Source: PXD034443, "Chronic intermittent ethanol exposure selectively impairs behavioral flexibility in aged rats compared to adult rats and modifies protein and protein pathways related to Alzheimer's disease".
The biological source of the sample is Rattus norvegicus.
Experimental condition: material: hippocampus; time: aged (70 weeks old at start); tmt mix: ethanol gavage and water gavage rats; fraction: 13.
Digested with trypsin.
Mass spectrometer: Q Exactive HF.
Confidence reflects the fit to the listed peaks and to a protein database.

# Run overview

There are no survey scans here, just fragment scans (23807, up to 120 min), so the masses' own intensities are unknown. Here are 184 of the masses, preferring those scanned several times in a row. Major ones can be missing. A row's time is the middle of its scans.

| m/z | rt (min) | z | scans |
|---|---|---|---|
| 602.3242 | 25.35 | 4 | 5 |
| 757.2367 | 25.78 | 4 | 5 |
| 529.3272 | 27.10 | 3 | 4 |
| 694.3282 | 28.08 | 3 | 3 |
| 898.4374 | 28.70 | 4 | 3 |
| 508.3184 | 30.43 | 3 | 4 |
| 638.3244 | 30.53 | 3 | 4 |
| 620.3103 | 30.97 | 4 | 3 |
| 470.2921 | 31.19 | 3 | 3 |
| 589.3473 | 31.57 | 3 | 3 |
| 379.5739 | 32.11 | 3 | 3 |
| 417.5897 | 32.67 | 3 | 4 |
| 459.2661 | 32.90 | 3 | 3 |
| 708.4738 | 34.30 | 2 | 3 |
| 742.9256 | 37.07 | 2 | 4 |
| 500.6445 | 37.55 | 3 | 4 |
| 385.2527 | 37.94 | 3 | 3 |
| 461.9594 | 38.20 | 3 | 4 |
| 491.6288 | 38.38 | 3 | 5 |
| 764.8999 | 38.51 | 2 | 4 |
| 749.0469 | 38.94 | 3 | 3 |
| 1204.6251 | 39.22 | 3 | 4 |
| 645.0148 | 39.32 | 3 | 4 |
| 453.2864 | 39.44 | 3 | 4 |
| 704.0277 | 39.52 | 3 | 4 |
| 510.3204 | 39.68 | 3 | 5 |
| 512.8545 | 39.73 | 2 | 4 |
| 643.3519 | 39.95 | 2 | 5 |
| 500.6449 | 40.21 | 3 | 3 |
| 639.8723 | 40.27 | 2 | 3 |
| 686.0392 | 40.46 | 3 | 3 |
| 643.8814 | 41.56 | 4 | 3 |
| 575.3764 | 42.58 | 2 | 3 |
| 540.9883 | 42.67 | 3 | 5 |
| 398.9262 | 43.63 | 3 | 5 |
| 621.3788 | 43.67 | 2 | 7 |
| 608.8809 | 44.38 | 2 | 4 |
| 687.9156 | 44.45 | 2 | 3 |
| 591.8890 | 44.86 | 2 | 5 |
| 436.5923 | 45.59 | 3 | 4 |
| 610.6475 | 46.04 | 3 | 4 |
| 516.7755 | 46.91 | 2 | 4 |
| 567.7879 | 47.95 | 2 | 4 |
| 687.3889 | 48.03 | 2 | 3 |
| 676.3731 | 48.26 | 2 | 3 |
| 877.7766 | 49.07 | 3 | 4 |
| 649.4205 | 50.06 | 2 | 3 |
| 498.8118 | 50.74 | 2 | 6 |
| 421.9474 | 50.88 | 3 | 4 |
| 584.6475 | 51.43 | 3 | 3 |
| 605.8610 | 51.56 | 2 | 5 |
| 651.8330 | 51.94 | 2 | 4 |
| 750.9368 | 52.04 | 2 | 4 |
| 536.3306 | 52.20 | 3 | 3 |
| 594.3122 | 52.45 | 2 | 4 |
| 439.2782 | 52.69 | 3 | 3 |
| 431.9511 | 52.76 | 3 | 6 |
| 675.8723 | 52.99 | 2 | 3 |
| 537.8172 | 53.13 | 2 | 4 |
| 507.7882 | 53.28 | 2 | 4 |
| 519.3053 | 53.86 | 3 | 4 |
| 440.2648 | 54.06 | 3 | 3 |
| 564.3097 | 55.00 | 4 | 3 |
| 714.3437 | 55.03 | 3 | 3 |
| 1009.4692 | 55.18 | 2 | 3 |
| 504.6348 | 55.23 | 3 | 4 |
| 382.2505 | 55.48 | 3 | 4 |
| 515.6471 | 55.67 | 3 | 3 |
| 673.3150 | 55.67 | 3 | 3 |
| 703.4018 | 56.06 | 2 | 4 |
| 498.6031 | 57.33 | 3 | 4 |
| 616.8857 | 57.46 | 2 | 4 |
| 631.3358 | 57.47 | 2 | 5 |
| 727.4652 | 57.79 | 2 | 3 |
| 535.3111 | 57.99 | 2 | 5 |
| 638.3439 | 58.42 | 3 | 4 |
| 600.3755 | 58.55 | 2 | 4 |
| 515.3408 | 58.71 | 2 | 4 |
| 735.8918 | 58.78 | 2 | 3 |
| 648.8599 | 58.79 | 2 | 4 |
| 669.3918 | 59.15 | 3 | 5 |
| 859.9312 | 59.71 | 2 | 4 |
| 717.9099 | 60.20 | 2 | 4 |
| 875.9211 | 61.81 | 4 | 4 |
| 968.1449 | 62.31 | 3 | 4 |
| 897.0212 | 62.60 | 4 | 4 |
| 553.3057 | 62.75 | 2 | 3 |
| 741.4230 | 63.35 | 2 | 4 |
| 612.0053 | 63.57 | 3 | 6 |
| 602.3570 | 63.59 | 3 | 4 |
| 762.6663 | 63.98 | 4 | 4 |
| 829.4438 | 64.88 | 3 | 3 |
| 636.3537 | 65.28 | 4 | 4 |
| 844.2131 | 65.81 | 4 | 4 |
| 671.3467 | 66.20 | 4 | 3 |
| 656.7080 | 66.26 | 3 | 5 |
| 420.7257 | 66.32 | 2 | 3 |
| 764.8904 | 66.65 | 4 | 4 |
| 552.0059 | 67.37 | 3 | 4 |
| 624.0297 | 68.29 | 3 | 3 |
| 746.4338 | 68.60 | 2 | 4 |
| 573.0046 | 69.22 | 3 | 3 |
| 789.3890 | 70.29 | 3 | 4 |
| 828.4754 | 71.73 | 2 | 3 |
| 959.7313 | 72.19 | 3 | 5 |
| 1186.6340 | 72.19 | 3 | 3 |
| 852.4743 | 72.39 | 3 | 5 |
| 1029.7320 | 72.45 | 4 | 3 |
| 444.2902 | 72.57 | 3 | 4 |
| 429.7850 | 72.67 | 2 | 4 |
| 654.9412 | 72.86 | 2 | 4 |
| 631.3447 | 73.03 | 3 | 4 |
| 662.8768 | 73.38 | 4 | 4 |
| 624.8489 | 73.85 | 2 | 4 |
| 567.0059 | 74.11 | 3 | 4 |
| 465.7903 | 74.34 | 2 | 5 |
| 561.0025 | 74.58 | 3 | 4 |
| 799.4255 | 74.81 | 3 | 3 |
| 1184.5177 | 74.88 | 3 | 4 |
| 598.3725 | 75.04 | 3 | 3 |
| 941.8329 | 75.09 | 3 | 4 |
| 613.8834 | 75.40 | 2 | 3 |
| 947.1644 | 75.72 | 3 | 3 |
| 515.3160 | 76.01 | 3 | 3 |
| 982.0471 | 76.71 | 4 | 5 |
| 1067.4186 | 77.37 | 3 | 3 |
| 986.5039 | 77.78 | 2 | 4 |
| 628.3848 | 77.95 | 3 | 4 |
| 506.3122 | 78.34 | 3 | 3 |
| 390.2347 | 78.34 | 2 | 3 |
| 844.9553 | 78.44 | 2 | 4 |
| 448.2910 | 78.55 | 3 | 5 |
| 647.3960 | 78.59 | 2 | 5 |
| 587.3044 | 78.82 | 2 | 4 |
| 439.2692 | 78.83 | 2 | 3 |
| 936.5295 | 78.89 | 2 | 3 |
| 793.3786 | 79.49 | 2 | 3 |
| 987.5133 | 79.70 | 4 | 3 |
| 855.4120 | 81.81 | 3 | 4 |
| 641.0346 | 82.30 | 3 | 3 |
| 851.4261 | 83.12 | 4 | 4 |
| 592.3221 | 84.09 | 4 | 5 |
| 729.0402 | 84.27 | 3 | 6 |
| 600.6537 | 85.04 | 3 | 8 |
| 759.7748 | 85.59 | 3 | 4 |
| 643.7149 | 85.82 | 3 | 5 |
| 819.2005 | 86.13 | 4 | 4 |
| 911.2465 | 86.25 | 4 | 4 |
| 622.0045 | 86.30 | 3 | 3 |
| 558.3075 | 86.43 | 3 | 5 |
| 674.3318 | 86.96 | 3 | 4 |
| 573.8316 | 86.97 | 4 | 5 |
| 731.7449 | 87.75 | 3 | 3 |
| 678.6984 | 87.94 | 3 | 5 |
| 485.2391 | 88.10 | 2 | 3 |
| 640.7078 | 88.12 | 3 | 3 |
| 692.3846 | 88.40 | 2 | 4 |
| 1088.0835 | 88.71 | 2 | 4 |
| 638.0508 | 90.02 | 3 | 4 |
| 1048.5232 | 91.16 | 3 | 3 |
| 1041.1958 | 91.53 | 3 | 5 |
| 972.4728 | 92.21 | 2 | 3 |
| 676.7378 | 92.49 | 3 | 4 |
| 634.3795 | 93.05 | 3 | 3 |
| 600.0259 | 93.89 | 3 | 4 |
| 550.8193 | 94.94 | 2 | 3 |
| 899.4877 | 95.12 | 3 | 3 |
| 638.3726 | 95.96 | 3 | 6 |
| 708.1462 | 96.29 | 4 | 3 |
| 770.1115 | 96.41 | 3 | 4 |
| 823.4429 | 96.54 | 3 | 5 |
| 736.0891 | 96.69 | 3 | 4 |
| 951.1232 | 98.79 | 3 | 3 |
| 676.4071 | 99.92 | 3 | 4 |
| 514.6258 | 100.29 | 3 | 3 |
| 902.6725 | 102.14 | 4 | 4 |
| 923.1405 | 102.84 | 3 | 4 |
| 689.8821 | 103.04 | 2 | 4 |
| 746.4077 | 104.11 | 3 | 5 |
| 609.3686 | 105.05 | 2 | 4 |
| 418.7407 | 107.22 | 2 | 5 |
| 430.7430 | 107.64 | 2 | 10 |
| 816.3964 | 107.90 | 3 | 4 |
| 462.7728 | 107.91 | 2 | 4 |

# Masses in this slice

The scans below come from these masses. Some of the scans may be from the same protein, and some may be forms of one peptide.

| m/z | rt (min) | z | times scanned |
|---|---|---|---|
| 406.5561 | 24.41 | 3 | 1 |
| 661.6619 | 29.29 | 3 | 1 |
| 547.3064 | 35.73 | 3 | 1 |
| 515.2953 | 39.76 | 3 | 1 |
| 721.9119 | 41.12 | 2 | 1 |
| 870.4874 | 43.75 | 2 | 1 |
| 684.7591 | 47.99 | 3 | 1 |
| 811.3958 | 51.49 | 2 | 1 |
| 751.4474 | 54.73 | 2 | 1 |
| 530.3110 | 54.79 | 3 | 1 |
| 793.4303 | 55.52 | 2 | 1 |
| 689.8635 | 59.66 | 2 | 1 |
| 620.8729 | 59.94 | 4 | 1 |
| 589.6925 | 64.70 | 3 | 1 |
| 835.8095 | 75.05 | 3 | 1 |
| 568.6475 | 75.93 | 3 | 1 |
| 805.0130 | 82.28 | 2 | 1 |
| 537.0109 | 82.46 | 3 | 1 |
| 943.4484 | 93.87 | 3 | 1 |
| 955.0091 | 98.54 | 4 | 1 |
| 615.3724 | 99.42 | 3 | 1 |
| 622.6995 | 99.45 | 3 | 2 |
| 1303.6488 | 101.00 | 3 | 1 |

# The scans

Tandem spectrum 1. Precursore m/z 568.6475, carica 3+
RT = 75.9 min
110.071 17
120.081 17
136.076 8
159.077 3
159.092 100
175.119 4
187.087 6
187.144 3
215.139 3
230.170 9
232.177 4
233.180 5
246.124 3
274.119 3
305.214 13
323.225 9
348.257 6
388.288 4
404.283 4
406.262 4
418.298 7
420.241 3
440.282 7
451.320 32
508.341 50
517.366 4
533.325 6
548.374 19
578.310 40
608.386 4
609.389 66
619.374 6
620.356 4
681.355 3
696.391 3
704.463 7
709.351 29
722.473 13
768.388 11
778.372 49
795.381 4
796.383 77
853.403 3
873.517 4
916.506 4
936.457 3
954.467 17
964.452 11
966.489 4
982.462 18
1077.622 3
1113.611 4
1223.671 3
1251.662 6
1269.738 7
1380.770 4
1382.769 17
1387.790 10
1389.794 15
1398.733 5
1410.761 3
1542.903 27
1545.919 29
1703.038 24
Matched peaks:
451.320  y1 +K(+304.21)
508.341  y2 +G
609.389  y3 +T
722.473  y4 +L
406.262  b1 +(+304.21)-T
578.310  b3 +GD
709.351  b4 +M
796.383  b5 +S
982.462  b6 +W
704.463  y4-H2O
778.372  b5-H2O
964.452  b6-H2O
681.355  a4
768.388  a5
954.467  a6
159.077  TG internal
187.144  LT-CO internal
215.139  LT internal
246.124  SW-CO internal
274.119  SW internal
159.092  immonium W
305.214  whole tag
Ranked matches:
- (+304.21)-TGDMSWLTGK(+304.21) | 0.99

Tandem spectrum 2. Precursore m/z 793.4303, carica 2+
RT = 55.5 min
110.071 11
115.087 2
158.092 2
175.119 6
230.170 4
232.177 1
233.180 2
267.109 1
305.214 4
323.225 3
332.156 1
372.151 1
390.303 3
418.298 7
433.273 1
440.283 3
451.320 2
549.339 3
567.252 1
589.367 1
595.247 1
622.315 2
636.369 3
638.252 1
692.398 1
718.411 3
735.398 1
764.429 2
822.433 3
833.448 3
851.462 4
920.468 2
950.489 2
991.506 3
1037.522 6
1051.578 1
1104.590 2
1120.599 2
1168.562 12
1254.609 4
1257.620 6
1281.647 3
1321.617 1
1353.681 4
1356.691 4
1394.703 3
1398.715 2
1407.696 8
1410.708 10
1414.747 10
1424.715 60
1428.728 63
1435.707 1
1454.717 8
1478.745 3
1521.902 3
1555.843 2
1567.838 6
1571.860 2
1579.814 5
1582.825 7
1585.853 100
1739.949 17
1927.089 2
Matched peaks:
175.119  y1 +R
622.315  y6
735.398  y7 +L
822.433  y8 +S
950.489  y9 +Q
1037.522  y10 +S
1168.562  y11 +M
418.298  b1 +(+304.21)-L
549.339  b2 +M
636.369  b3 +S
764.429  b4 +Q
851.462  b5 +S
1051.578  b7 +LS
158.092  y1-NH3
332.156  y3-NH3
833.448  b5-H2O
1120.599  b8-H2O
390.303  a1
1585.853  prec
305.214  whole tag
Ranked matches:
- (+304.21)-LMSQSLSSVSSR | 0.90

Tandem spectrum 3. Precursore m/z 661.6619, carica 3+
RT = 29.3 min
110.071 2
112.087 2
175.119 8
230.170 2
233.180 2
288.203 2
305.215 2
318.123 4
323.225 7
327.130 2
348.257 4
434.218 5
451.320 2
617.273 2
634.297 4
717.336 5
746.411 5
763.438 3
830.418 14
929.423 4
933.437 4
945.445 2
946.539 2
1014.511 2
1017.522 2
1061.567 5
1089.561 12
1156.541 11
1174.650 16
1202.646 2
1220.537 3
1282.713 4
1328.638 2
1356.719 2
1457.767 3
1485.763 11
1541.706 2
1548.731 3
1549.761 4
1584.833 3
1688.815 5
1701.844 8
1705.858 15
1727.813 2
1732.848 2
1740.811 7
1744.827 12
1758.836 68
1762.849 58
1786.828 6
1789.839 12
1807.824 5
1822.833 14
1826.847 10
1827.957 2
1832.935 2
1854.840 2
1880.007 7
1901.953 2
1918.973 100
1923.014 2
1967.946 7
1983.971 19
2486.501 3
Matched peaks:
175.119  y1 +R
434.218  y3 +VC(+57.02)
634.297  y5 +AE
1220.537  y10
763.438  b4
1089.561  b7 +PND
1202.646  b8 +I
1549.761  b11 +M(+15.99)AE
318.123  y2-NH3
617.273  y5-NH3
717.336  y6-CH4SO
830.418  y7-CH4SO
945.445  y8-CH4SO
1156.541  y10-CH4SO
746.411  b4-NH3
1356.719  b10-CH4SO
1485.763  b11-CH4SO
1584.833  b12-CH4SO
1061.567  a7
1174.650  a8
112.087  immonium R-NH3
305.215  whole tag
Ranked matches:
- (+304.21)-SQSRPNDIM(+15.99)AEVC(+57.02)R | 0.90

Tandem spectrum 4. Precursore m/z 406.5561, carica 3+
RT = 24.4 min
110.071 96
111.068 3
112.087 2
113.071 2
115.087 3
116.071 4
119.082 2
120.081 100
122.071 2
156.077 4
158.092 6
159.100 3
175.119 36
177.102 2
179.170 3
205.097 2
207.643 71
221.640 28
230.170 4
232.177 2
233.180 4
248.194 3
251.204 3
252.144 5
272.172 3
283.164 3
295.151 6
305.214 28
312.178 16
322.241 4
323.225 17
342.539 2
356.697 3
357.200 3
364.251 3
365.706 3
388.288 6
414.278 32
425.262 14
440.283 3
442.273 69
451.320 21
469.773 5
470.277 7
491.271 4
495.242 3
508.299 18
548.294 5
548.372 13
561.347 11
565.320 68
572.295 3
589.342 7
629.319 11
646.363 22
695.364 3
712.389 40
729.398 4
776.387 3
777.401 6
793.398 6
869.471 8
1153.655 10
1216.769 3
Matched peaks:
175.119  y1 +R
312.178  y2 +H
425.262  y3 +L
572.295  y4 +M(+15.99)
629.319  y5 +G
776.387  y6 +F
442.273  b1 +(+304.21)-H
221.640  b1++
589.342  b2 +F
646.363  b3 +G
793.398  b4 +M(+15.99)
158.092  y1-NH3
295.151  y2-NH3
508.299  y4-CH4SO
565.320  y5-CH4SO
712.389  y6-CH4SO
729.398  b4-CH4SO
414.278  a1
561.347  a2
177.102  FG-CO internal
205.097  FG internal
110.071  immonium H
112.087  immonium R-NH3
120.081  immonium F
305.214  whole tag
Ranked matches:
- (+304.21)-HFGM(+15.99)LHR | 0.99

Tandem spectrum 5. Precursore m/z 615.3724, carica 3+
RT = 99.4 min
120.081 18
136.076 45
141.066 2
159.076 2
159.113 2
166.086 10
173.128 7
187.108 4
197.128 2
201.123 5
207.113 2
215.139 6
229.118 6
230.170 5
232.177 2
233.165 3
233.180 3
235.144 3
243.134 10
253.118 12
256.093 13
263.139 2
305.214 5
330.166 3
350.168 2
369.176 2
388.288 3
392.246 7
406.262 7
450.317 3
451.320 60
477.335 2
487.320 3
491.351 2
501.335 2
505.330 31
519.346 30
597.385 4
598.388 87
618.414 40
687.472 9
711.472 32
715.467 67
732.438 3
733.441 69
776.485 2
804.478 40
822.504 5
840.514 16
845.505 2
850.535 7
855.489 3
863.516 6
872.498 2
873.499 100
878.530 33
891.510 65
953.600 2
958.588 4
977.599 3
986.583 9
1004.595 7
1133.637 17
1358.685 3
Matched peaks:
451.320  y1 +K(+304.21)
598.388  y2 +F
711.472  y3 +L
840.514  y4 +E
953.600  y5 +L
392.246  b1 +(+304.21)-S
505.330  b2 +I
618.414  b3 +L
733.441  b4 +D
804.478  b5 +A
891.510  b6 +S
1004.595  b7 +L
1133.637  b8 +E
822.504  y4-H2O
487.320  b2-H2O
873.499  b6-H2O
986.583  b7-H2O
477.335  a2
776.485  a5
863.516  a6
141.066  AS-H2O internal
159.076  AS internal
173.128  SL-CO internal
201.123  SL internal
215.139  LE-CO internal
229.118  LD internal
243.134  LE internal
330.166  SLE internal
120.081  immonium F
305.214  whole tag
Ranked matches:
- (+304.21)-SILDASLELFK(+304.21) | 0.99

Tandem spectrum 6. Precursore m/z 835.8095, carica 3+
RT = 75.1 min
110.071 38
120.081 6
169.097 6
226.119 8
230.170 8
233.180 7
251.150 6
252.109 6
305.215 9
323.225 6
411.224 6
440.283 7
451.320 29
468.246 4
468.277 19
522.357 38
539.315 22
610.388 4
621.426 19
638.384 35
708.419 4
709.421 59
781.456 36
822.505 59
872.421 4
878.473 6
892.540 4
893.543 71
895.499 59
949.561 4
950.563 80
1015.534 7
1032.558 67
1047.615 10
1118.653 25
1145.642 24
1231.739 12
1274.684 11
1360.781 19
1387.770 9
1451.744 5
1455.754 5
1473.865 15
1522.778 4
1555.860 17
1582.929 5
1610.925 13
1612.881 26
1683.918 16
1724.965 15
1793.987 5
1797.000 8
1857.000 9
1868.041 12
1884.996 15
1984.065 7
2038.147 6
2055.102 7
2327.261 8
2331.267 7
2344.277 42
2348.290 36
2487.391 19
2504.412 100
Matched peaks:
451.320  y1 +K(+304.21)
522.357  y2 +A
621.426  y3 +V
781.456  y4 +C(+57.02)
895.499  y5 +N
1032.558  y6 +H
1145.642  y7 +L
1274.684  y8 +E
1387.770  y9 +L
1555.860  y11 +PA
1612.881  y12 +G
1683.918  y13 +A
1797.000  y14 +L
1868.041  y15 +A
2038.147  y17 +AV
468.277  b1 +(+304.21)-Y
539.315  b2 +A
638.384  b3 +V
709.421  b4 +A
822.505  b5 +L
893.543  b6 +A
950.563  b7 +G
1047.615  b8 +P
1118.653  b9 +A
1231.739  b10 +L
1360.781  b11 +E
1473.865  b12 +L
1610.925  b13 +H
1724.965  b14 +N
1884.996  b15 +C(+57.02)
1984.065  b16 +V
2055.102  b17 +A
878.473  y5-NH3
1015.534  y6-NH3
440.283  a1
610.388  a3
1582.929  a13
1857.000  a15
169.097  PA internal
226.119  AGP internal
251.150  LH internal
252.109  HN internal
411.224  PALE internal
110.071  immonium H
305.215  whole tag
Ranked matches:
- (+304.21)-YAVALAGPALELHNC(+57.02)VAK(+304.21) | 0.99

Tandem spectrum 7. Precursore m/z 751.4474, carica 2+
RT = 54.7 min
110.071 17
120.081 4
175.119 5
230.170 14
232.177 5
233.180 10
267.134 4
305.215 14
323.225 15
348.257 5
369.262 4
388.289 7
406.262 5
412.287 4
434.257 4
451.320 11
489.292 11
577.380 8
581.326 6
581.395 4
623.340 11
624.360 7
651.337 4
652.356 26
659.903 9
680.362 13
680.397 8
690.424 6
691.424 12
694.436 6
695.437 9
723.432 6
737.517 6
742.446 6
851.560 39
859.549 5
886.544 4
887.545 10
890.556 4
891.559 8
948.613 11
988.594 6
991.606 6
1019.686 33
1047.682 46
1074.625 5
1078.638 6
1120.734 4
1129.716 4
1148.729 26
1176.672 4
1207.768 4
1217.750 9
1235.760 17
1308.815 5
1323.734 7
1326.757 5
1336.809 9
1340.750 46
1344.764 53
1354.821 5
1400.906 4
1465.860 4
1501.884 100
Matched peaks:
267.134  y2 +TF
651.337  y6
737.517  b1 +(+304.21)-K(+304.21)
851.560  b2 +N
948.613  b3 +P
1047.682  b4 +V
1148.729  b5 +T
1235.760  b6 +S
1336.809  b7 +T
1217.750  b6-H2O
659.903  b7-H2O++
1019.686  a4
1120.734  a5
1207.768  a6
1308.815  a7
742.446  prec-H2O++
1501.884  prec
120.081  immonium F
305.215  whole tag
Ranked matches:
- (+304.21)-K(+304.21)NPVTSTF | 0.99

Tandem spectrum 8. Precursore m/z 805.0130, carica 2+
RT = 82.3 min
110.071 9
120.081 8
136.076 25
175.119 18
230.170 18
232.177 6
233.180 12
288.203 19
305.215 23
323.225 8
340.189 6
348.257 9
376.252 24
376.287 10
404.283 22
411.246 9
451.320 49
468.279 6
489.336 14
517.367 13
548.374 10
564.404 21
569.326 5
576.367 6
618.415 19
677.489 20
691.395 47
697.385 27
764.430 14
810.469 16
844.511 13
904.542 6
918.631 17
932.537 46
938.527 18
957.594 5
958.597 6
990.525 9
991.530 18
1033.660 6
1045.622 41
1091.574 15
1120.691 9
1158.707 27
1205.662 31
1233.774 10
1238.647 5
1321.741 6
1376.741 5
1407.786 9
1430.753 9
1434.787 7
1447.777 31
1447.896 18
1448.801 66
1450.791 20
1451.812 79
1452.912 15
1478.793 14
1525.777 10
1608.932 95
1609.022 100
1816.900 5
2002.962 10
Matched peaks:
451.320  y1 +K(+304.21)
564.404  y2 +I
677.489  y3 +L
918.631  y5 +LQ
1033.660  y6 +D
1120.691  y7 +S
1233.774  y8 +L
376.252  b1 +(+304.21)-A
489.336  b2 +L
576.367  b3 +S
691.395  b4 +D
932.537  b6 +LQ
1045.622  b7 +L
1158.707  b8 +I
348.257  a1
548.374  a3
904.542  a6
1609.022  prec
305.215  whole tag
Ranked matches:
- (+304.21)-ALSDLQLIK(+304.21) | 0.99

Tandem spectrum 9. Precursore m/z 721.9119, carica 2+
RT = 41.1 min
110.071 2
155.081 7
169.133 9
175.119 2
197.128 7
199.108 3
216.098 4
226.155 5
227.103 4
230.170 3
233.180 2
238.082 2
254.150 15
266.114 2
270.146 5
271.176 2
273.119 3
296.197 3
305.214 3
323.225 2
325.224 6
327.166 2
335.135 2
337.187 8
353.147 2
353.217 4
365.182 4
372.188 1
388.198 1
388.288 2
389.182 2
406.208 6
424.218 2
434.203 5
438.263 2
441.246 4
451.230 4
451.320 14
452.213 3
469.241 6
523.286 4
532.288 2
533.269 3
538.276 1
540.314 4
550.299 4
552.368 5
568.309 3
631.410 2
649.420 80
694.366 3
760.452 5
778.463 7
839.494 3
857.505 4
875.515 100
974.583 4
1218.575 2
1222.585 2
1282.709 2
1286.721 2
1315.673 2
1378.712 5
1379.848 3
Matched peaks:
451.320  y1 +K(+304.21)
552.368  y2 +T
649.420  y3 +P
778.463  y4 +E
875.515  y5 +P
438.263  y5++
974.583  y6 +V
216.098  b2 +SQ
273.119  b3 +G
469.241  b5 +PV
568.309  b6 +V
631.410  y3-H2O
760.452  y4-H2O
857.505  y5-H2O
353.147  b4-NH3
451.230  b5-H2O
452.213  b5-NH3
550.299  b6-H2O
441.246  a5
540.314  a6
155.081  GP internal
169.133  PV-CO internal
197.128  PV internal
199.108  PT internal
227.103  PE internal
254.150  GPV internal
296.197  PVV internal
353.217  GPVV internal
305.214  whole tag
Ranked matches:
- SQGPVVPEPTK(+304.21) | 0.99

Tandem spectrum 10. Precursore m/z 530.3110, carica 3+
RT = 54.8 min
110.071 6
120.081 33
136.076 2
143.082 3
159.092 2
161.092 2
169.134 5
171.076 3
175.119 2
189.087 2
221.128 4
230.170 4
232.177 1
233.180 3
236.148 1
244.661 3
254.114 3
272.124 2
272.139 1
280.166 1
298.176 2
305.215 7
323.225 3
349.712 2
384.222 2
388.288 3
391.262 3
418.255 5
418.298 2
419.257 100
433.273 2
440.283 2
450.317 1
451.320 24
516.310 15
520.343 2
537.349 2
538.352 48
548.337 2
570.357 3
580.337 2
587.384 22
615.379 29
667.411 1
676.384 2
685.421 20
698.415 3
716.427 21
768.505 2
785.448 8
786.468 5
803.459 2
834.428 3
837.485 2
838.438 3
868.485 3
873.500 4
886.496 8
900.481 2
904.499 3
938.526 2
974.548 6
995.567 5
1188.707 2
Matched peaks:
451.320  y1 +K(+304.21)
538.352  y2 +S
685.421  y3 +F
786.468  y4 +T
873.500  y5 +S
974.548  y6 +T
419.257  b1 +(+304.21)-N
516.310  b2 +P
615.379  b3 +V
716.427  b4 +T
803.459  b5 +S
904.499  b6 +T
520.343  y2-H2O
667.411  y3-H2O
698.415  b4-H2O
785.448  b5-H2O
886.496  b6-H2O
391.262  a1
587.384  a3
161.092  TS-CO internal
171.076  TS-H2O internal
189.087  TS internal
280.166  PVT-H2O internal
298.176  PVT internal
120.081  immonium F
305.215  whole tag
Ranked matches:
- (+304.21)-NPVTSTFSK(+304.21) | 0.99

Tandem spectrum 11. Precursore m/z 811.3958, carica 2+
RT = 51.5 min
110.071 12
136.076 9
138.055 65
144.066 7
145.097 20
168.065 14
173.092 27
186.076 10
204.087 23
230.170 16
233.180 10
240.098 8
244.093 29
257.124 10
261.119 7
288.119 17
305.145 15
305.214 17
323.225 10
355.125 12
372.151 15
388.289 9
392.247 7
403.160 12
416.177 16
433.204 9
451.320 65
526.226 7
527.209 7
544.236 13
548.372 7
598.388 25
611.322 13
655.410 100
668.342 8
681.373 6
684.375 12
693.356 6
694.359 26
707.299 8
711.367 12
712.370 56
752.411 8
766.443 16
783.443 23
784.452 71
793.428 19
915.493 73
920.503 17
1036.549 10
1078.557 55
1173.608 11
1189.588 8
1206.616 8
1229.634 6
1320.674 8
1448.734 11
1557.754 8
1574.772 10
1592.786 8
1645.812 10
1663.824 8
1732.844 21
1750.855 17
Matched peaks:
451.320  y1 +K(+304.21)
598.388  y2 +F
655.410  y3 +G
784.452  y4 +E
915.493  y5 +M
1078.557  y6 +Y
1206.616  y7 +Q
173.092  b2 +TA
288.119  b3 +D
416.177  b4 +Q
544.236  b5 +Q
707.299  b6 +Y
766.443  y4-H2O
1189.588  y7-NH3
526.226  b5-H2O
527.209  b5-NH3
145.097  a2
244.093  DQ internal
257.124  QQ internal
372.151  DQQ internal
136.076  immonium Y
305.214  whole tag
Ranked matches:
- TADQQYMEGFK(+304.21) | 0.99

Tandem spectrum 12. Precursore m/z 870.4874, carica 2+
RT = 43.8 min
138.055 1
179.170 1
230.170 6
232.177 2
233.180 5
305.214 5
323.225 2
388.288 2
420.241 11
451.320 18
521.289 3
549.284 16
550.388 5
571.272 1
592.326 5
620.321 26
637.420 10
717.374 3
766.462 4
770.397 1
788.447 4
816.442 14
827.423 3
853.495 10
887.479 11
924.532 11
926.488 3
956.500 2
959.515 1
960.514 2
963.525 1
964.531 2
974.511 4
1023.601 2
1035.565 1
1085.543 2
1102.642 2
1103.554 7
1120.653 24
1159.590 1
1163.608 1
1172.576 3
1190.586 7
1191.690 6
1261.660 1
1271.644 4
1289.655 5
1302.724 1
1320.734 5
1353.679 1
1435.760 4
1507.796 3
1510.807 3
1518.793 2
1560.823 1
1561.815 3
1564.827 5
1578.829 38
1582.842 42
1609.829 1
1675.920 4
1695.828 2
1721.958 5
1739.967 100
Matched peaks:
451.320  y1 +K(+304.21)
550.388  y2 +V
637.420  y3 +S
766.462  y4 +E
853.495  y5 +S
924.532  y6 +A
1023.601  y7 +V
1120.653  y8 +P
1191.690  y9 +A
1320.734  y10 +E
420.241  b1 +(+304.21)-N(+0.98)
549.284  b2 +E
620.321  b3 +A
717.374  b4 +P
816.442  b5 +V
887.479  b6 +A
974.511  b7 +S
1103.554  b8 +E
1190.586  b9 +S
1289.655  b10 +V
1102.642  y8-H2O
1302.724  y10-H2O
956.500  b7-H2O
1085.543  b8-H2O
1172.576  b9-H2O
1271.644  b10-H2O
521.289  a2
592.326  a3
788.447  a5
1261.660  a10
1739.967  prec
571.272  PVASES internal
305.214  whole tag
Ranked matches:
- (+304.21)-N(+0.98)EAPVASESVK(+304.21) | 0.99

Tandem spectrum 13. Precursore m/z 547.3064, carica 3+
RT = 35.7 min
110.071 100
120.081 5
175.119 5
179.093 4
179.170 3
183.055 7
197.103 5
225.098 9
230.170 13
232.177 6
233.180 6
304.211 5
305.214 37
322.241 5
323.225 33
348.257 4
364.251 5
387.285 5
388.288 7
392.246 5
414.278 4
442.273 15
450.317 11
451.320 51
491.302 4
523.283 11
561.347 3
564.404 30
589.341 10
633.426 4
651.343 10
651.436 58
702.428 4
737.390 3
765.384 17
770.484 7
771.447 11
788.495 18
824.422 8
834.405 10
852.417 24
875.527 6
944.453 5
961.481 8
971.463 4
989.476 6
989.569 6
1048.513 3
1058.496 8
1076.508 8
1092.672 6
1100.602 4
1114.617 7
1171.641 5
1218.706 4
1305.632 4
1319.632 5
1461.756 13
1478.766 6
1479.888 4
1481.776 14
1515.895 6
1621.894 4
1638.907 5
Matched peaks:
451.320  y1 +K(+304.21)
564.404  y2 +I
651.436  y3 +S
788.495  y4 +H
875.527  y5 +S
989.569  y6 +N
523.283  b1 +(+304.21)-W(+31.99)
651.343  b2 +Q
765.384  b3 +N
852.417  b4 +S
989.476  b5 +H
1076.508  b6 +S
633.426  y3-H2O
770.484  y4-H2O
1100.602  y7-NH3
834.405  b4-H2O
971.463  b5-H2O
1058.496  b6-H2O
737.390  a3
824.422  a4
961.481  a5
1048.513  a6
197.103  SH-CO internal
225.098  SH internal
110.071  immonium H
305.214  whole tag
Ranked matches:
- (+304.21)-W(+31.99)QNSHSIK(+304.21) | 0.90

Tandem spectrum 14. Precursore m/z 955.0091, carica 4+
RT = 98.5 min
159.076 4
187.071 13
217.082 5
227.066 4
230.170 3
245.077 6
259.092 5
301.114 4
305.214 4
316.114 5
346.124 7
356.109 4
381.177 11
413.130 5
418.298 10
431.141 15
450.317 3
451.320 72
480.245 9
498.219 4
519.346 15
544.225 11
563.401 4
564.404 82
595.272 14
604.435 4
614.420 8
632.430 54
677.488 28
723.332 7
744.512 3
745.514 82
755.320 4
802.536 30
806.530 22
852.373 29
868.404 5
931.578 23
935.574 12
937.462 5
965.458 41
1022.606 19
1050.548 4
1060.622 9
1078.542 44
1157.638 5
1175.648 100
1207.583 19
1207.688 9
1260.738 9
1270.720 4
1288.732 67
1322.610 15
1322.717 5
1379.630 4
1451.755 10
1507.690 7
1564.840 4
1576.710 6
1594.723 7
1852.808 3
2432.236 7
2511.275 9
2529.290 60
Matched peaks:
451.320  y1 +K(+304.21)
564.404  y2 +L
677.488  y3 +I
806.530  y4 +E
935.574  y5 +E
1022.606  y6 +S
1207.688  y8 +GQ
1322.717  y9 +D
1451.755  y10 +E
1564.840  y11 +I
2432.236  y19
2529.290  y20 +P
418.298  b1 +(+304.21)-L
519.346  b2 +T
632.430  b3 +I
745.514  b4 +I
802.536  b5 +G
931.578  b6 +E
1060.622  b7 +E
1175.648  b8 +D
1288.732  b9 +L
2511.275  y20-H2O
614.420  b3-H2O
1157.638  b8-H2O
1270.720  b9-H2O
604.435  a3
1260.738  a9
159.076  GE-CO internal
187.071  GE internal
217.082  SE internal
227.066  ED-H2O internal
245.077  ED internal
259.092  EE internal
301.114  DGQ internal
316.114  GEE internal
346.124  SEE internal
381.177  PPGE internal
431.141  GEED internal
480.245  PPGEV internal
498.219  PGEVD internal
595.272  PPGEVD internal
305.214  whole tag
Ranked matches:
- (+304.21)-LTIIGEEDLPPGEVDQELIEDGQSEEILK(+304.21) | 0.99

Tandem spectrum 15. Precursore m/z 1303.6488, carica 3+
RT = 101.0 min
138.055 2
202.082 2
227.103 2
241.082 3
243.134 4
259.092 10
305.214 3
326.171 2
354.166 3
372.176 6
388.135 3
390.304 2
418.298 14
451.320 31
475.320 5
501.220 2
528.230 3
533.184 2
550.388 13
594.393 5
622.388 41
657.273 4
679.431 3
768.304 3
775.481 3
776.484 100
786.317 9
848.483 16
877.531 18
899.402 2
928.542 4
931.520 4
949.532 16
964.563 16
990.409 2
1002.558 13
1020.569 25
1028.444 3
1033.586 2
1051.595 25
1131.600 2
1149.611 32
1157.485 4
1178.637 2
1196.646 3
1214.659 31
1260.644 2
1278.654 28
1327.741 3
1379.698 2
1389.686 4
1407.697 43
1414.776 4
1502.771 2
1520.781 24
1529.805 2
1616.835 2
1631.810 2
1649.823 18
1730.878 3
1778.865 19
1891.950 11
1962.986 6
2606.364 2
Matched peaks:
451.320  y1 +K(+304.21)
550.388  y2 +V
679.431  y3 +E
776.484  y4 +P
877.531  y5 +T
964.563  y6 +S
1051.595  y7 +S
1214.659  y8 +Y
1327.741  y9 +I
1414.776  y10 +S
1529.805  y11 +D
1616.835  y12 +S
1730.878  y13 +N
418.298  b1 +(+304.21)-I
475.320  b2 +G
622.388  b3 +F
848.483  b5 +PE
949.532  b6 +T
1020.569  b7 +A
1149.611  b8 +E
1278.654  b9 +E
1407.697  b10 +E
1520.781  b11 +L
1649.823  b12 +E
1778.865  b13 +E
1891.950  b14 +I
1962.986  b15 +A
1033.586  y7-H2O
1196.646  y8-H2O
931.520  b6-H2O
1002.558  b7-H2O
1131.600  b8-H2O
1260.644  b9-H2O
1389.686  b10-H2O
1502.771  b11-H2O
1631.810  b12-H2O
390.304  a1
594.393  a3
1379.698  a10
202.082  NS internal
227.103  PE internal
241.082  EE-H2O internal
243.134  EL internal
259.092  EE internal
326.171  PEV internal
354.166  EEL-H2O internal
372.176  EEL internal
388.135  EEE internal
501.220  EEEL internal
528.230  PETAE internal
657.273  PETAEE internal
305.214  whole tag
Ranked matches:
- (+304.21)-IGFPETAEEELEEIASENSDSIYSSTPEVK(+304.21) | 0.99

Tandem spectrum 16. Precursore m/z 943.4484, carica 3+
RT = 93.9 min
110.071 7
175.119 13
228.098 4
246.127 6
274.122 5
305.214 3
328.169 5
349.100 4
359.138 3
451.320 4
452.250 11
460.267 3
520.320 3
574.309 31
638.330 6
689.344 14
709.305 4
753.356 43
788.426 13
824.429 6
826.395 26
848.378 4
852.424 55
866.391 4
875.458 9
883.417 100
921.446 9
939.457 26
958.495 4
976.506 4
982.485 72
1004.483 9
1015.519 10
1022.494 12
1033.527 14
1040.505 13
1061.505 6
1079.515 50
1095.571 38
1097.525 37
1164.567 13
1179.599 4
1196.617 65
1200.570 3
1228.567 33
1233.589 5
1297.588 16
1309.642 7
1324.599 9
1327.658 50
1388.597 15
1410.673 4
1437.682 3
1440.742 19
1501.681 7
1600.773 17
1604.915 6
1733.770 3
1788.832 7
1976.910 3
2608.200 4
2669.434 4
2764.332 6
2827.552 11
Matched peaks:
175.119  y1 +R
460.267  y3 +WV
574.309  y4 +N
826.395  y6 +HD
883.417  y7 +G
982.485  y8 +V
1095.571  y9 +L
1196.617  y10 +T
1327.658  y11 +M
1440.742  y12 +L
1600.773  y13 +C(+57.02)
1788.832  y15 +GM
1976.910  y17 +ST
452.250  b1 +(+304.21)-M(+15.99)
638.330  b2 +W
753.356  b3 +D
852.424  b4 +V
939.457  b5 +S
1040.505  b6 +T
1097.525  b7 +G
1228.567  b8 +M
1388.597  b9 +C(+57.02)
1501.681  b10 +L
1733.770  b12 +MT
866.391  y7-NH3
1179.599  y10-NH3
1309.642  y11-H2O
788.426  b4-CH4SO
875.458  b5-CH4SO
921.446  b5-H2O
976.506  b6-CH4SO
1022.494  b6-H2O
1033.527  b7-CH4SO
1079.515  b7-H2O
1164.567  b8-CH4SO
1324.599  b9-CH4SO
1437.682  b10-CH4SO
1061.505  b16-H2O++
824.429  a4
1200.570  a8
246.127  C(+57.02)L-CO internal
274.122  C(+57.02)L internal
349.100  GMC(+57.02) internal
110.071  immonium H
305.214  whole tag
Ranked matches:
- (+304.21)-M(+15.99)WDVSTGMC(+57.02)LMTLVGHDNWVR | 0.99

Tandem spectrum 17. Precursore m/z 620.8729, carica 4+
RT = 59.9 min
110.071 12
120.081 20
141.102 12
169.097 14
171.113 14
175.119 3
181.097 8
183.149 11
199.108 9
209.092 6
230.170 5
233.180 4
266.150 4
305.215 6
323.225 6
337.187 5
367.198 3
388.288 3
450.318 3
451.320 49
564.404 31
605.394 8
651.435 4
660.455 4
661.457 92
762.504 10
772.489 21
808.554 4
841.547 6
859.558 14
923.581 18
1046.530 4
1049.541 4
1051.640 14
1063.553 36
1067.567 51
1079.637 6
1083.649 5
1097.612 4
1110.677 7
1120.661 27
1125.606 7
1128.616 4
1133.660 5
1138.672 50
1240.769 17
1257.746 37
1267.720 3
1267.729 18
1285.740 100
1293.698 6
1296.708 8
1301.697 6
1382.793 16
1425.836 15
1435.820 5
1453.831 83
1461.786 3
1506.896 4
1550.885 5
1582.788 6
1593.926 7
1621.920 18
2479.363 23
Matched peaks:
451.320  y1 +K(+304.21)
564.404  y2 +L
661.457  y3 +P
762.504  y4 +T
859.558  y5 +P
808.554  b2 +(+304.21)-AK(+304.21)
923.581  b3 +D
1051.640  b4 +Q
1138.672  b5 +S
1285.740  b6 +F
1382.793  b7 +P
1453.831  b8 +A
1550.885  b9 +P
1621.920  b10 +A
841.547  y5-H2O
1120.661  b5-H2O
1267.729  b6-H2O
1435.820  b8-H2O
1110.677  a5
1257.746  a6
1425.836  a8
1593.926  a10
141.102  PA-CO internal
169.097  PA internal
171.113  PT-CO internal
181.097  PT-H2O internal
199.108  PT internal
266.150  PAP internal
337.187  PAPA internal
367.198  PAPT internal
120.081  immonium F
305.215  whole tag
Ranked matches:
- (+304.21)-AK(+304.21)DQSFPAPAPTPLK(+304.21) | 0.99

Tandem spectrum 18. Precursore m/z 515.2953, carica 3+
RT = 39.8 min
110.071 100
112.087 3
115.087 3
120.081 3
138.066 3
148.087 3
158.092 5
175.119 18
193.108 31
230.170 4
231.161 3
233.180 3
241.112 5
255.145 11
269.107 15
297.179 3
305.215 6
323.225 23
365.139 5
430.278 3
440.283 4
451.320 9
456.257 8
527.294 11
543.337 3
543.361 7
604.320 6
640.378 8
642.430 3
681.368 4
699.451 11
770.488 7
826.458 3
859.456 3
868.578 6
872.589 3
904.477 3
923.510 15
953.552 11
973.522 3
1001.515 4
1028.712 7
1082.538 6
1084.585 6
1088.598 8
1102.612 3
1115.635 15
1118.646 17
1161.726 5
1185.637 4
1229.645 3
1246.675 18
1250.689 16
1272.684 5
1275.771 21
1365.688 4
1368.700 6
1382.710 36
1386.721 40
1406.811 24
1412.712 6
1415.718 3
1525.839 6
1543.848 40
Matched peaks:
175.119  y1 +R
430.278  y4 +AAL
543.361  y5 +L
642.430  y6 +V
699.451  y7 +G
770.488  y8 +A
1102.612  y11 +MNS
1001.515  b7
1185.637  b9 +LA
158.092  y1-NH3
953.552  y10-H2O
1084.585  y11-H2O
973.522  a7
110.071  immonium H
112.087  immonium R-NH3
305.215  whole tag
Ranked matches:
- (+304.21)-HMNSAGVLAALR | 0.99

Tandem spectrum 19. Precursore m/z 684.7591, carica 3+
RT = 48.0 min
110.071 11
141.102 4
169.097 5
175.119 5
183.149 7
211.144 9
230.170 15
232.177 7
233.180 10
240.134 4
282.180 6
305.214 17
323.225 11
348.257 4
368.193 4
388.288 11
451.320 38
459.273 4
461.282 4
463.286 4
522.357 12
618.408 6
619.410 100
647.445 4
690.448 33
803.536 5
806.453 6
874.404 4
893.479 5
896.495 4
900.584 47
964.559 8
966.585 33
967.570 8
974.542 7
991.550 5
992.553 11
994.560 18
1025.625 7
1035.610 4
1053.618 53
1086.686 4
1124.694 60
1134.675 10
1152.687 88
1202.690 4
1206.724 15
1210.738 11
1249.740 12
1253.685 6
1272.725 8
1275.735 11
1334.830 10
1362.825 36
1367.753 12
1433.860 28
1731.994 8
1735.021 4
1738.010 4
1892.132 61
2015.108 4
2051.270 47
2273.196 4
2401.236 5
Matched peaks:
451.320  y1 +K(+304.21)
522.357  y2 +A
619.410  y3 +P
690.448  y4 +A
803.536  y5 +L
900.584  y6 +P
1086.686  y8 +SV
966.585  b3 +(+304.21)-NK(+304.21)D
1053.618  b4 +S
1152.687  b5 +V
1249.740  b6 +P
1362.825  b7 +L
1433.860  b8 +A
1035.610  b4-H2O
1134.675  b5-H2O
1025.625  a4
1124.694  a5
1334.830  a7
141.102  AP-CO internal
169.097  AP internal
183.149  PL-CO internal
211.144  PL internal
240.134  APA internal
282.180  PLA internal
305.214  whole tag
Ranked matches:
- (+304.21)-NK(+304.21)DSVPLAPAK(+304.21) | 0.99

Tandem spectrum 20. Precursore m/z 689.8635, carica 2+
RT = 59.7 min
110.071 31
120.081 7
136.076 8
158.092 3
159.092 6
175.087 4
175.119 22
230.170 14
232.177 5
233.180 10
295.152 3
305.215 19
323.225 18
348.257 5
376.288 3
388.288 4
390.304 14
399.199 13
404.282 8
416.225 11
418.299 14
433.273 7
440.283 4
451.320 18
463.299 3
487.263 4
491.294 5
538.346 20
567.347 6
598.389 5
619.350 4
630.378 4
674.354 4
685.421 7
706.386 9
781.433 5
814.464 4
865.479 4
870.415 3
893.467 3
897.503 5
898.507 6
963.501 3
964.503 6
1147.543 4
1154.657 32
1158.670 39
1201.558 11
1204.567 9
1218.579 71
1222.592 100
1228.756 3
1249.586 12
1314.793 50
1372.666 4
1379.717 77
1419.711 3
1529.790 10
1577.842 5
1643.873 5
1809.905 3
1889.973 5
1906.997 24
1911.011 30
Matched peaks:
175.119  y1 +R
416.225  y4 +PGS
487.263  y5 +A
433.273  b2 +(+304.21)-GA
619.350  b3 +W
706.386  b4 +S
963.501  b6 +WA
158.092  y1-NH3
399.199  y4-NH3
159.092  immonium W
305.215  whole tag
Ranked matches:
- (+304.21)-GAWSWAPGSR | 0.90

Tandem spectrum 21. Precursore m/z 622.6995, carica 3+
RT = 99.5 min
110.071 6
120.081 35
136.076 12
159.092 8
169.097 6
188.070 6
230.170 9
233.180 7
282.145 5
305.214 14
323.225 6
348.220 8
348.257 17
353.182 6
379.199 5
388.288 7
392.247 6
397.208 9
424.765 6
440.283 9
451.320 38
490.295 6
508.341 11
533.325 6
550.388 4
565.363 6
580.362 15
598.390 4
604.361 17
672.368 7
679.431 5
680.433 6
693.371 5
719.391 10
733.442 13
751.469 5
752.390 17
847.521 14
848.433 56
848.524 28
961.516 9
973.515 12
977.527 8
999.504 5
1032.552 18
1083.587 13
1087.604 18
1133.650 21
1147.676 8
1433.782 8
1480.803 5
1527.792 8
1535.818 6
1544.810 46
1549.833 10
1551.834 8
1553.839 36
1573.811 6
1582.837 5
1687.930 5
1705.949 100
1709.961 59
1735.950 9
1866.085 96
Matched peaks:
451.320  y1 +K(+304.21)
598.390  y2 +F
1133.650  y7
392.247  b1 +(+304.21)-S
733.442  b4 +ILD
1866.085  prec
120.081  immonium F
305.214  whole tag
Ranked matches:
- (+304.21)-SILDASLELFK(+304.21) plus a sodium ion in place of a proton (+21.982 Da), site not determined | 0.30

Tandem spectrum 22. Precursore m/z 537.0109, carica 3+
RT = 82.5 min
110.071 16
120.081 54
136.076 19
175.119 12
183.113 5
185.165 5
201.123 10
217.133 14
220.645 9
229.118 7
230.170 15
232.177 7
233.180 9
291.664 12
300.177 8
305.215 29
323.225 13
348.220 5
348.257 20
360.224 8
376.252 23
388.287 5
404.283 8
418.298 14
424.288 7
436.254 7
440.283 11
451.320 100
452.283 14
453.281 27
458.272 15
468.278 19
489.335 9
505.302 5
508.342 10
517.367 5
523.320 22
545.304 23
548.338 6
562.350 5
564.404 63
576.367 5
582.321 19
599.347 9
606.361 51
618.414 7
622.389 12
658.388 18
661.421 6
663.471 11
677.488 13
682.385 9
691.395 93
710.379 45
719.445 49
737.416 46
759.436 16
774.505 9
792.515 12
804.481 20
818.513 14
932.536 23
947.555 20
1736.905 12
The same neutral mass as scan 8, in a different charge state and at about the same time. The peaks in common include that scan's b1, b2, b3, b4, b6, y1, y2 and y3.
Matched peaks:
451.320  y1 +K(+304.21)
564.404  y2 +I
677.488  y3 +L
376.252  b1 +(+304.21)-A
489.335  b2 +L
576.367  b3 +S
691.395  b4 +D
804.481  b5 +L
932.536  b6 +Q
348.257  a1
305.215  whole tag
Ranked matches:
- (+304.21)-ALSDLQLIK(+304.21) | 0.99

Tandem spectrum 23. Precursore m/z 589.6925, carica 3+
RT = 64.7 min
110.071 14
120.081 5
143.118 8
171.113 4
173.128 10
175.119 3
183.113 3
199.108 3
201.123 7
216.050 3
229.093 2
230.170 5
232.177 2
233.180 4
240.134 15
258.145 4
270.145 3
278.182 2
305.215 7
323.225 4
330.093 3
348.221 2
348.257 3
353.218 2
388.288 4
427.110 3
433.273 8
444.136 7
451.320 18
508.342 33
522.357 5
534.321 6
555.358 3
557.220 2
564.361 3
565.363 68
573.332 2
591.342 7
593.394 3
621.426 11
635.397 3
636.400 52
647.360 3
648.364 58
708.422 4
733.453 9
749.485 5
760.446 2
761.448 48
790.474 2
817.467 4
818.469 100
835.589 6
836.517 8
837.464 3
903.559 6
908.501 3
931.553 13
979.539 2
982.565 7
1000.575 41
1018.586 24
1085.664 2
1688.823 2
Matched peaks:
451.320  y1 +K(+304.21)
508.342  y2 +G
565.363  y3 +G
636.400  y4 +A
749.485  y5 +I
836.517  y6 +S
433.273  b1 +(+304.21)-Q
534.321  b2 +T
591.342  b3 +G
648.364  b4 +G
761.448  b5 +L
818.469  b6 +G
931.553  b7 +I
1018.586  b8 +S
573.332  b3-H2O
1000.575  b8-H2O
733.453  a5
790.474  a6
903.559  a7
143.118  GL-CO internal
171.113  GL internal
173.128  IS-CO internal
183.113  IS-H2O internal
201.123  IS internal
240.134  GIS-H2O internal
258.145  GIS internal
305.215  whole tag
Ranked matches:
- (+304.21)-QTGGLGISIAGGK(+304.21) | 0.99

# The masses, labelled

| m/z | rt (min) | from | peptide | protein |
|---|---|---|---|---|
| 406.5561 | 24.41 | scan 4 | (+304.21)-HFGM(+15.99)LHR | Cdc37 |
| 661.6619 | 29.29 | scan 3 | (+304.21)-SQSRPNDIM(+15.99)AEVC(+57.02)R | Prkaa1 |
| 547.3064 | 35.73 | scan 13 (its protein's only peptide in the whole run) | (+304.21)-W(+31.99)QNSHSIK(+304.21) | Ube2v1l1 (rests on one peptide) |
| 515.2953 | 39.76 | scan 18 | (+304.21)-HMNSAGVLAALR | Bpnt1 |
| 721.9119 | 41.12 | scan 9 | SQGPVVPEPTK(+304.21) | Map6 |
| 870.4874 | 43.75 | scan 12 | (+304.21)-N(+0.98)EAPVASESVK(+304.21) | Map6 |
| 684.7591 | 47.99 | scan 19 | (+304.21)-NK(+304.21)DSVPLAPAK(+304.21) | Map6 |
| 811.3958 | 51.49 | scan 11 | TADQQYMEGFK(+304.21) | Cdc37 |
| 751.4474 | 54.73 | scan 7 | (+304.21)-K(+304.21)NPVTSTF | Prkaa1 |
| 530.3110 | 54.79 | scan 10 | (+304.21)-NPVTSTFSK(+304.21) | Prkaa1 |
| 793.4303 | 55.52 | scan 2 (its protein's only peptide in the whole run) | (+304.21)-LMSQSLSSVSSR | Rb1cc1 (rests on one peptide) |
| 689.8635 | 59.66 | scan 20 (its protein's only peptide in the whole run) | (+304.21)-GAWSWAPGSR | Rnf181 (rests on one peptide) |
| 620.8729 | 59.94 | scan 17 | (+304.21)-AK(+304.21)DQSFPAPAPTPLK(+304.21) | Map6 |
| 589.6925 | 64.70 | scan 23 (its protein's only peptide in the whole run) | (+304.21)-QTGGLGISIAGGK(+304.21) | Scrib (rests on one peptide) |
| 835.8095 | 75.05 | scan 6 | (+304.21)-YAVALAGPALELHNC(+57.02)VAK(+304.21) | Babam1 |
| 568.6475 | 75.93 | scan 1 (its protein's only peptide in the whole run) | (+304.21)-TGDMSWLTGK(+304.21) | Aifm3 (rests on one peptide) |
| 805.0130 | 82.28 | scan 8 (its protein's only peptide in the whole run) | (+304.21)-ALSDLQLIK(+304.21) | Cnnm3 (rests on one peptide) |
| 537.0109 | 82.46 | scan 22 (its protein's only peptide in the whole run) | (+304.21)-ALSDLQLIK(+304.21) | Cnnm3 (rests on one peptide) |
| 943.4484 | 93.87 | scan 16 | (+304.21)-M(+15.99)WDVSTGMC(+57.02)LMTLVGHDNWVR | Pafah1b1 |
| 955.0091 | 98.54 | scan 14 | (+304.21)-LTIIGEEDLPPGEVDQELIEDGQSEEILK(+304.21) | Bpnt1 |
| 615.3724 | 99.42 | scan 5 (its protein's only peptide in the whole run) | (+304.21)-SILDASLELFK(+304.21) | Trpv2 (rests on one peptide) |
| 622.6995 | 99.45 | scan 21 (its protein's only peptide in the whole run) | (+304.21)-SILDASLELFK(+304.21) + a sodium ion in place of a proton (+21.982 Da) (site open) (only a guess) | Trpv2, if the peptide is right (rests on one peptide) |
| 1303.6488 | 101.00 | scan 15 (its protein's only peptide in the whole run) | (+304.21)-IGFPETAEEELEEIASENSDSIYSSTPEVK(+304.21) | Strap (rests on one peptide) |

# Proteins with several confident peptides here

- Scans 3, 7 and 10: 3 peptides of 5'-AMP-activated protein kinase catalytic subunit alpha-1 (Prkaa1, P54645). These scans cover residues 413-426 and 448-457 of its 559 residues.
- Scans 4 and 11: 2 peptides of Hsp90 co-chaperone Cdc37 (Cdc37, Q63692). These scans cover residues 162-168 and 244-254 of its 379 residues.
- Scans 9, 12, 17 and 19: 4 peptides of Microtubule-associated protein 6 (Map6, Q63560). These scans cover residues 723-733, 754-768, 802-812 and 842-852 of its 952 residues.
- Scans 14 and 18: 2 peptides of 3'(2'),5'-bisphosphate nucleotidase 1 (Bpnt1, Q9Z1N4). These scans cover residues 69-97 and 278-289 of its 308 residues.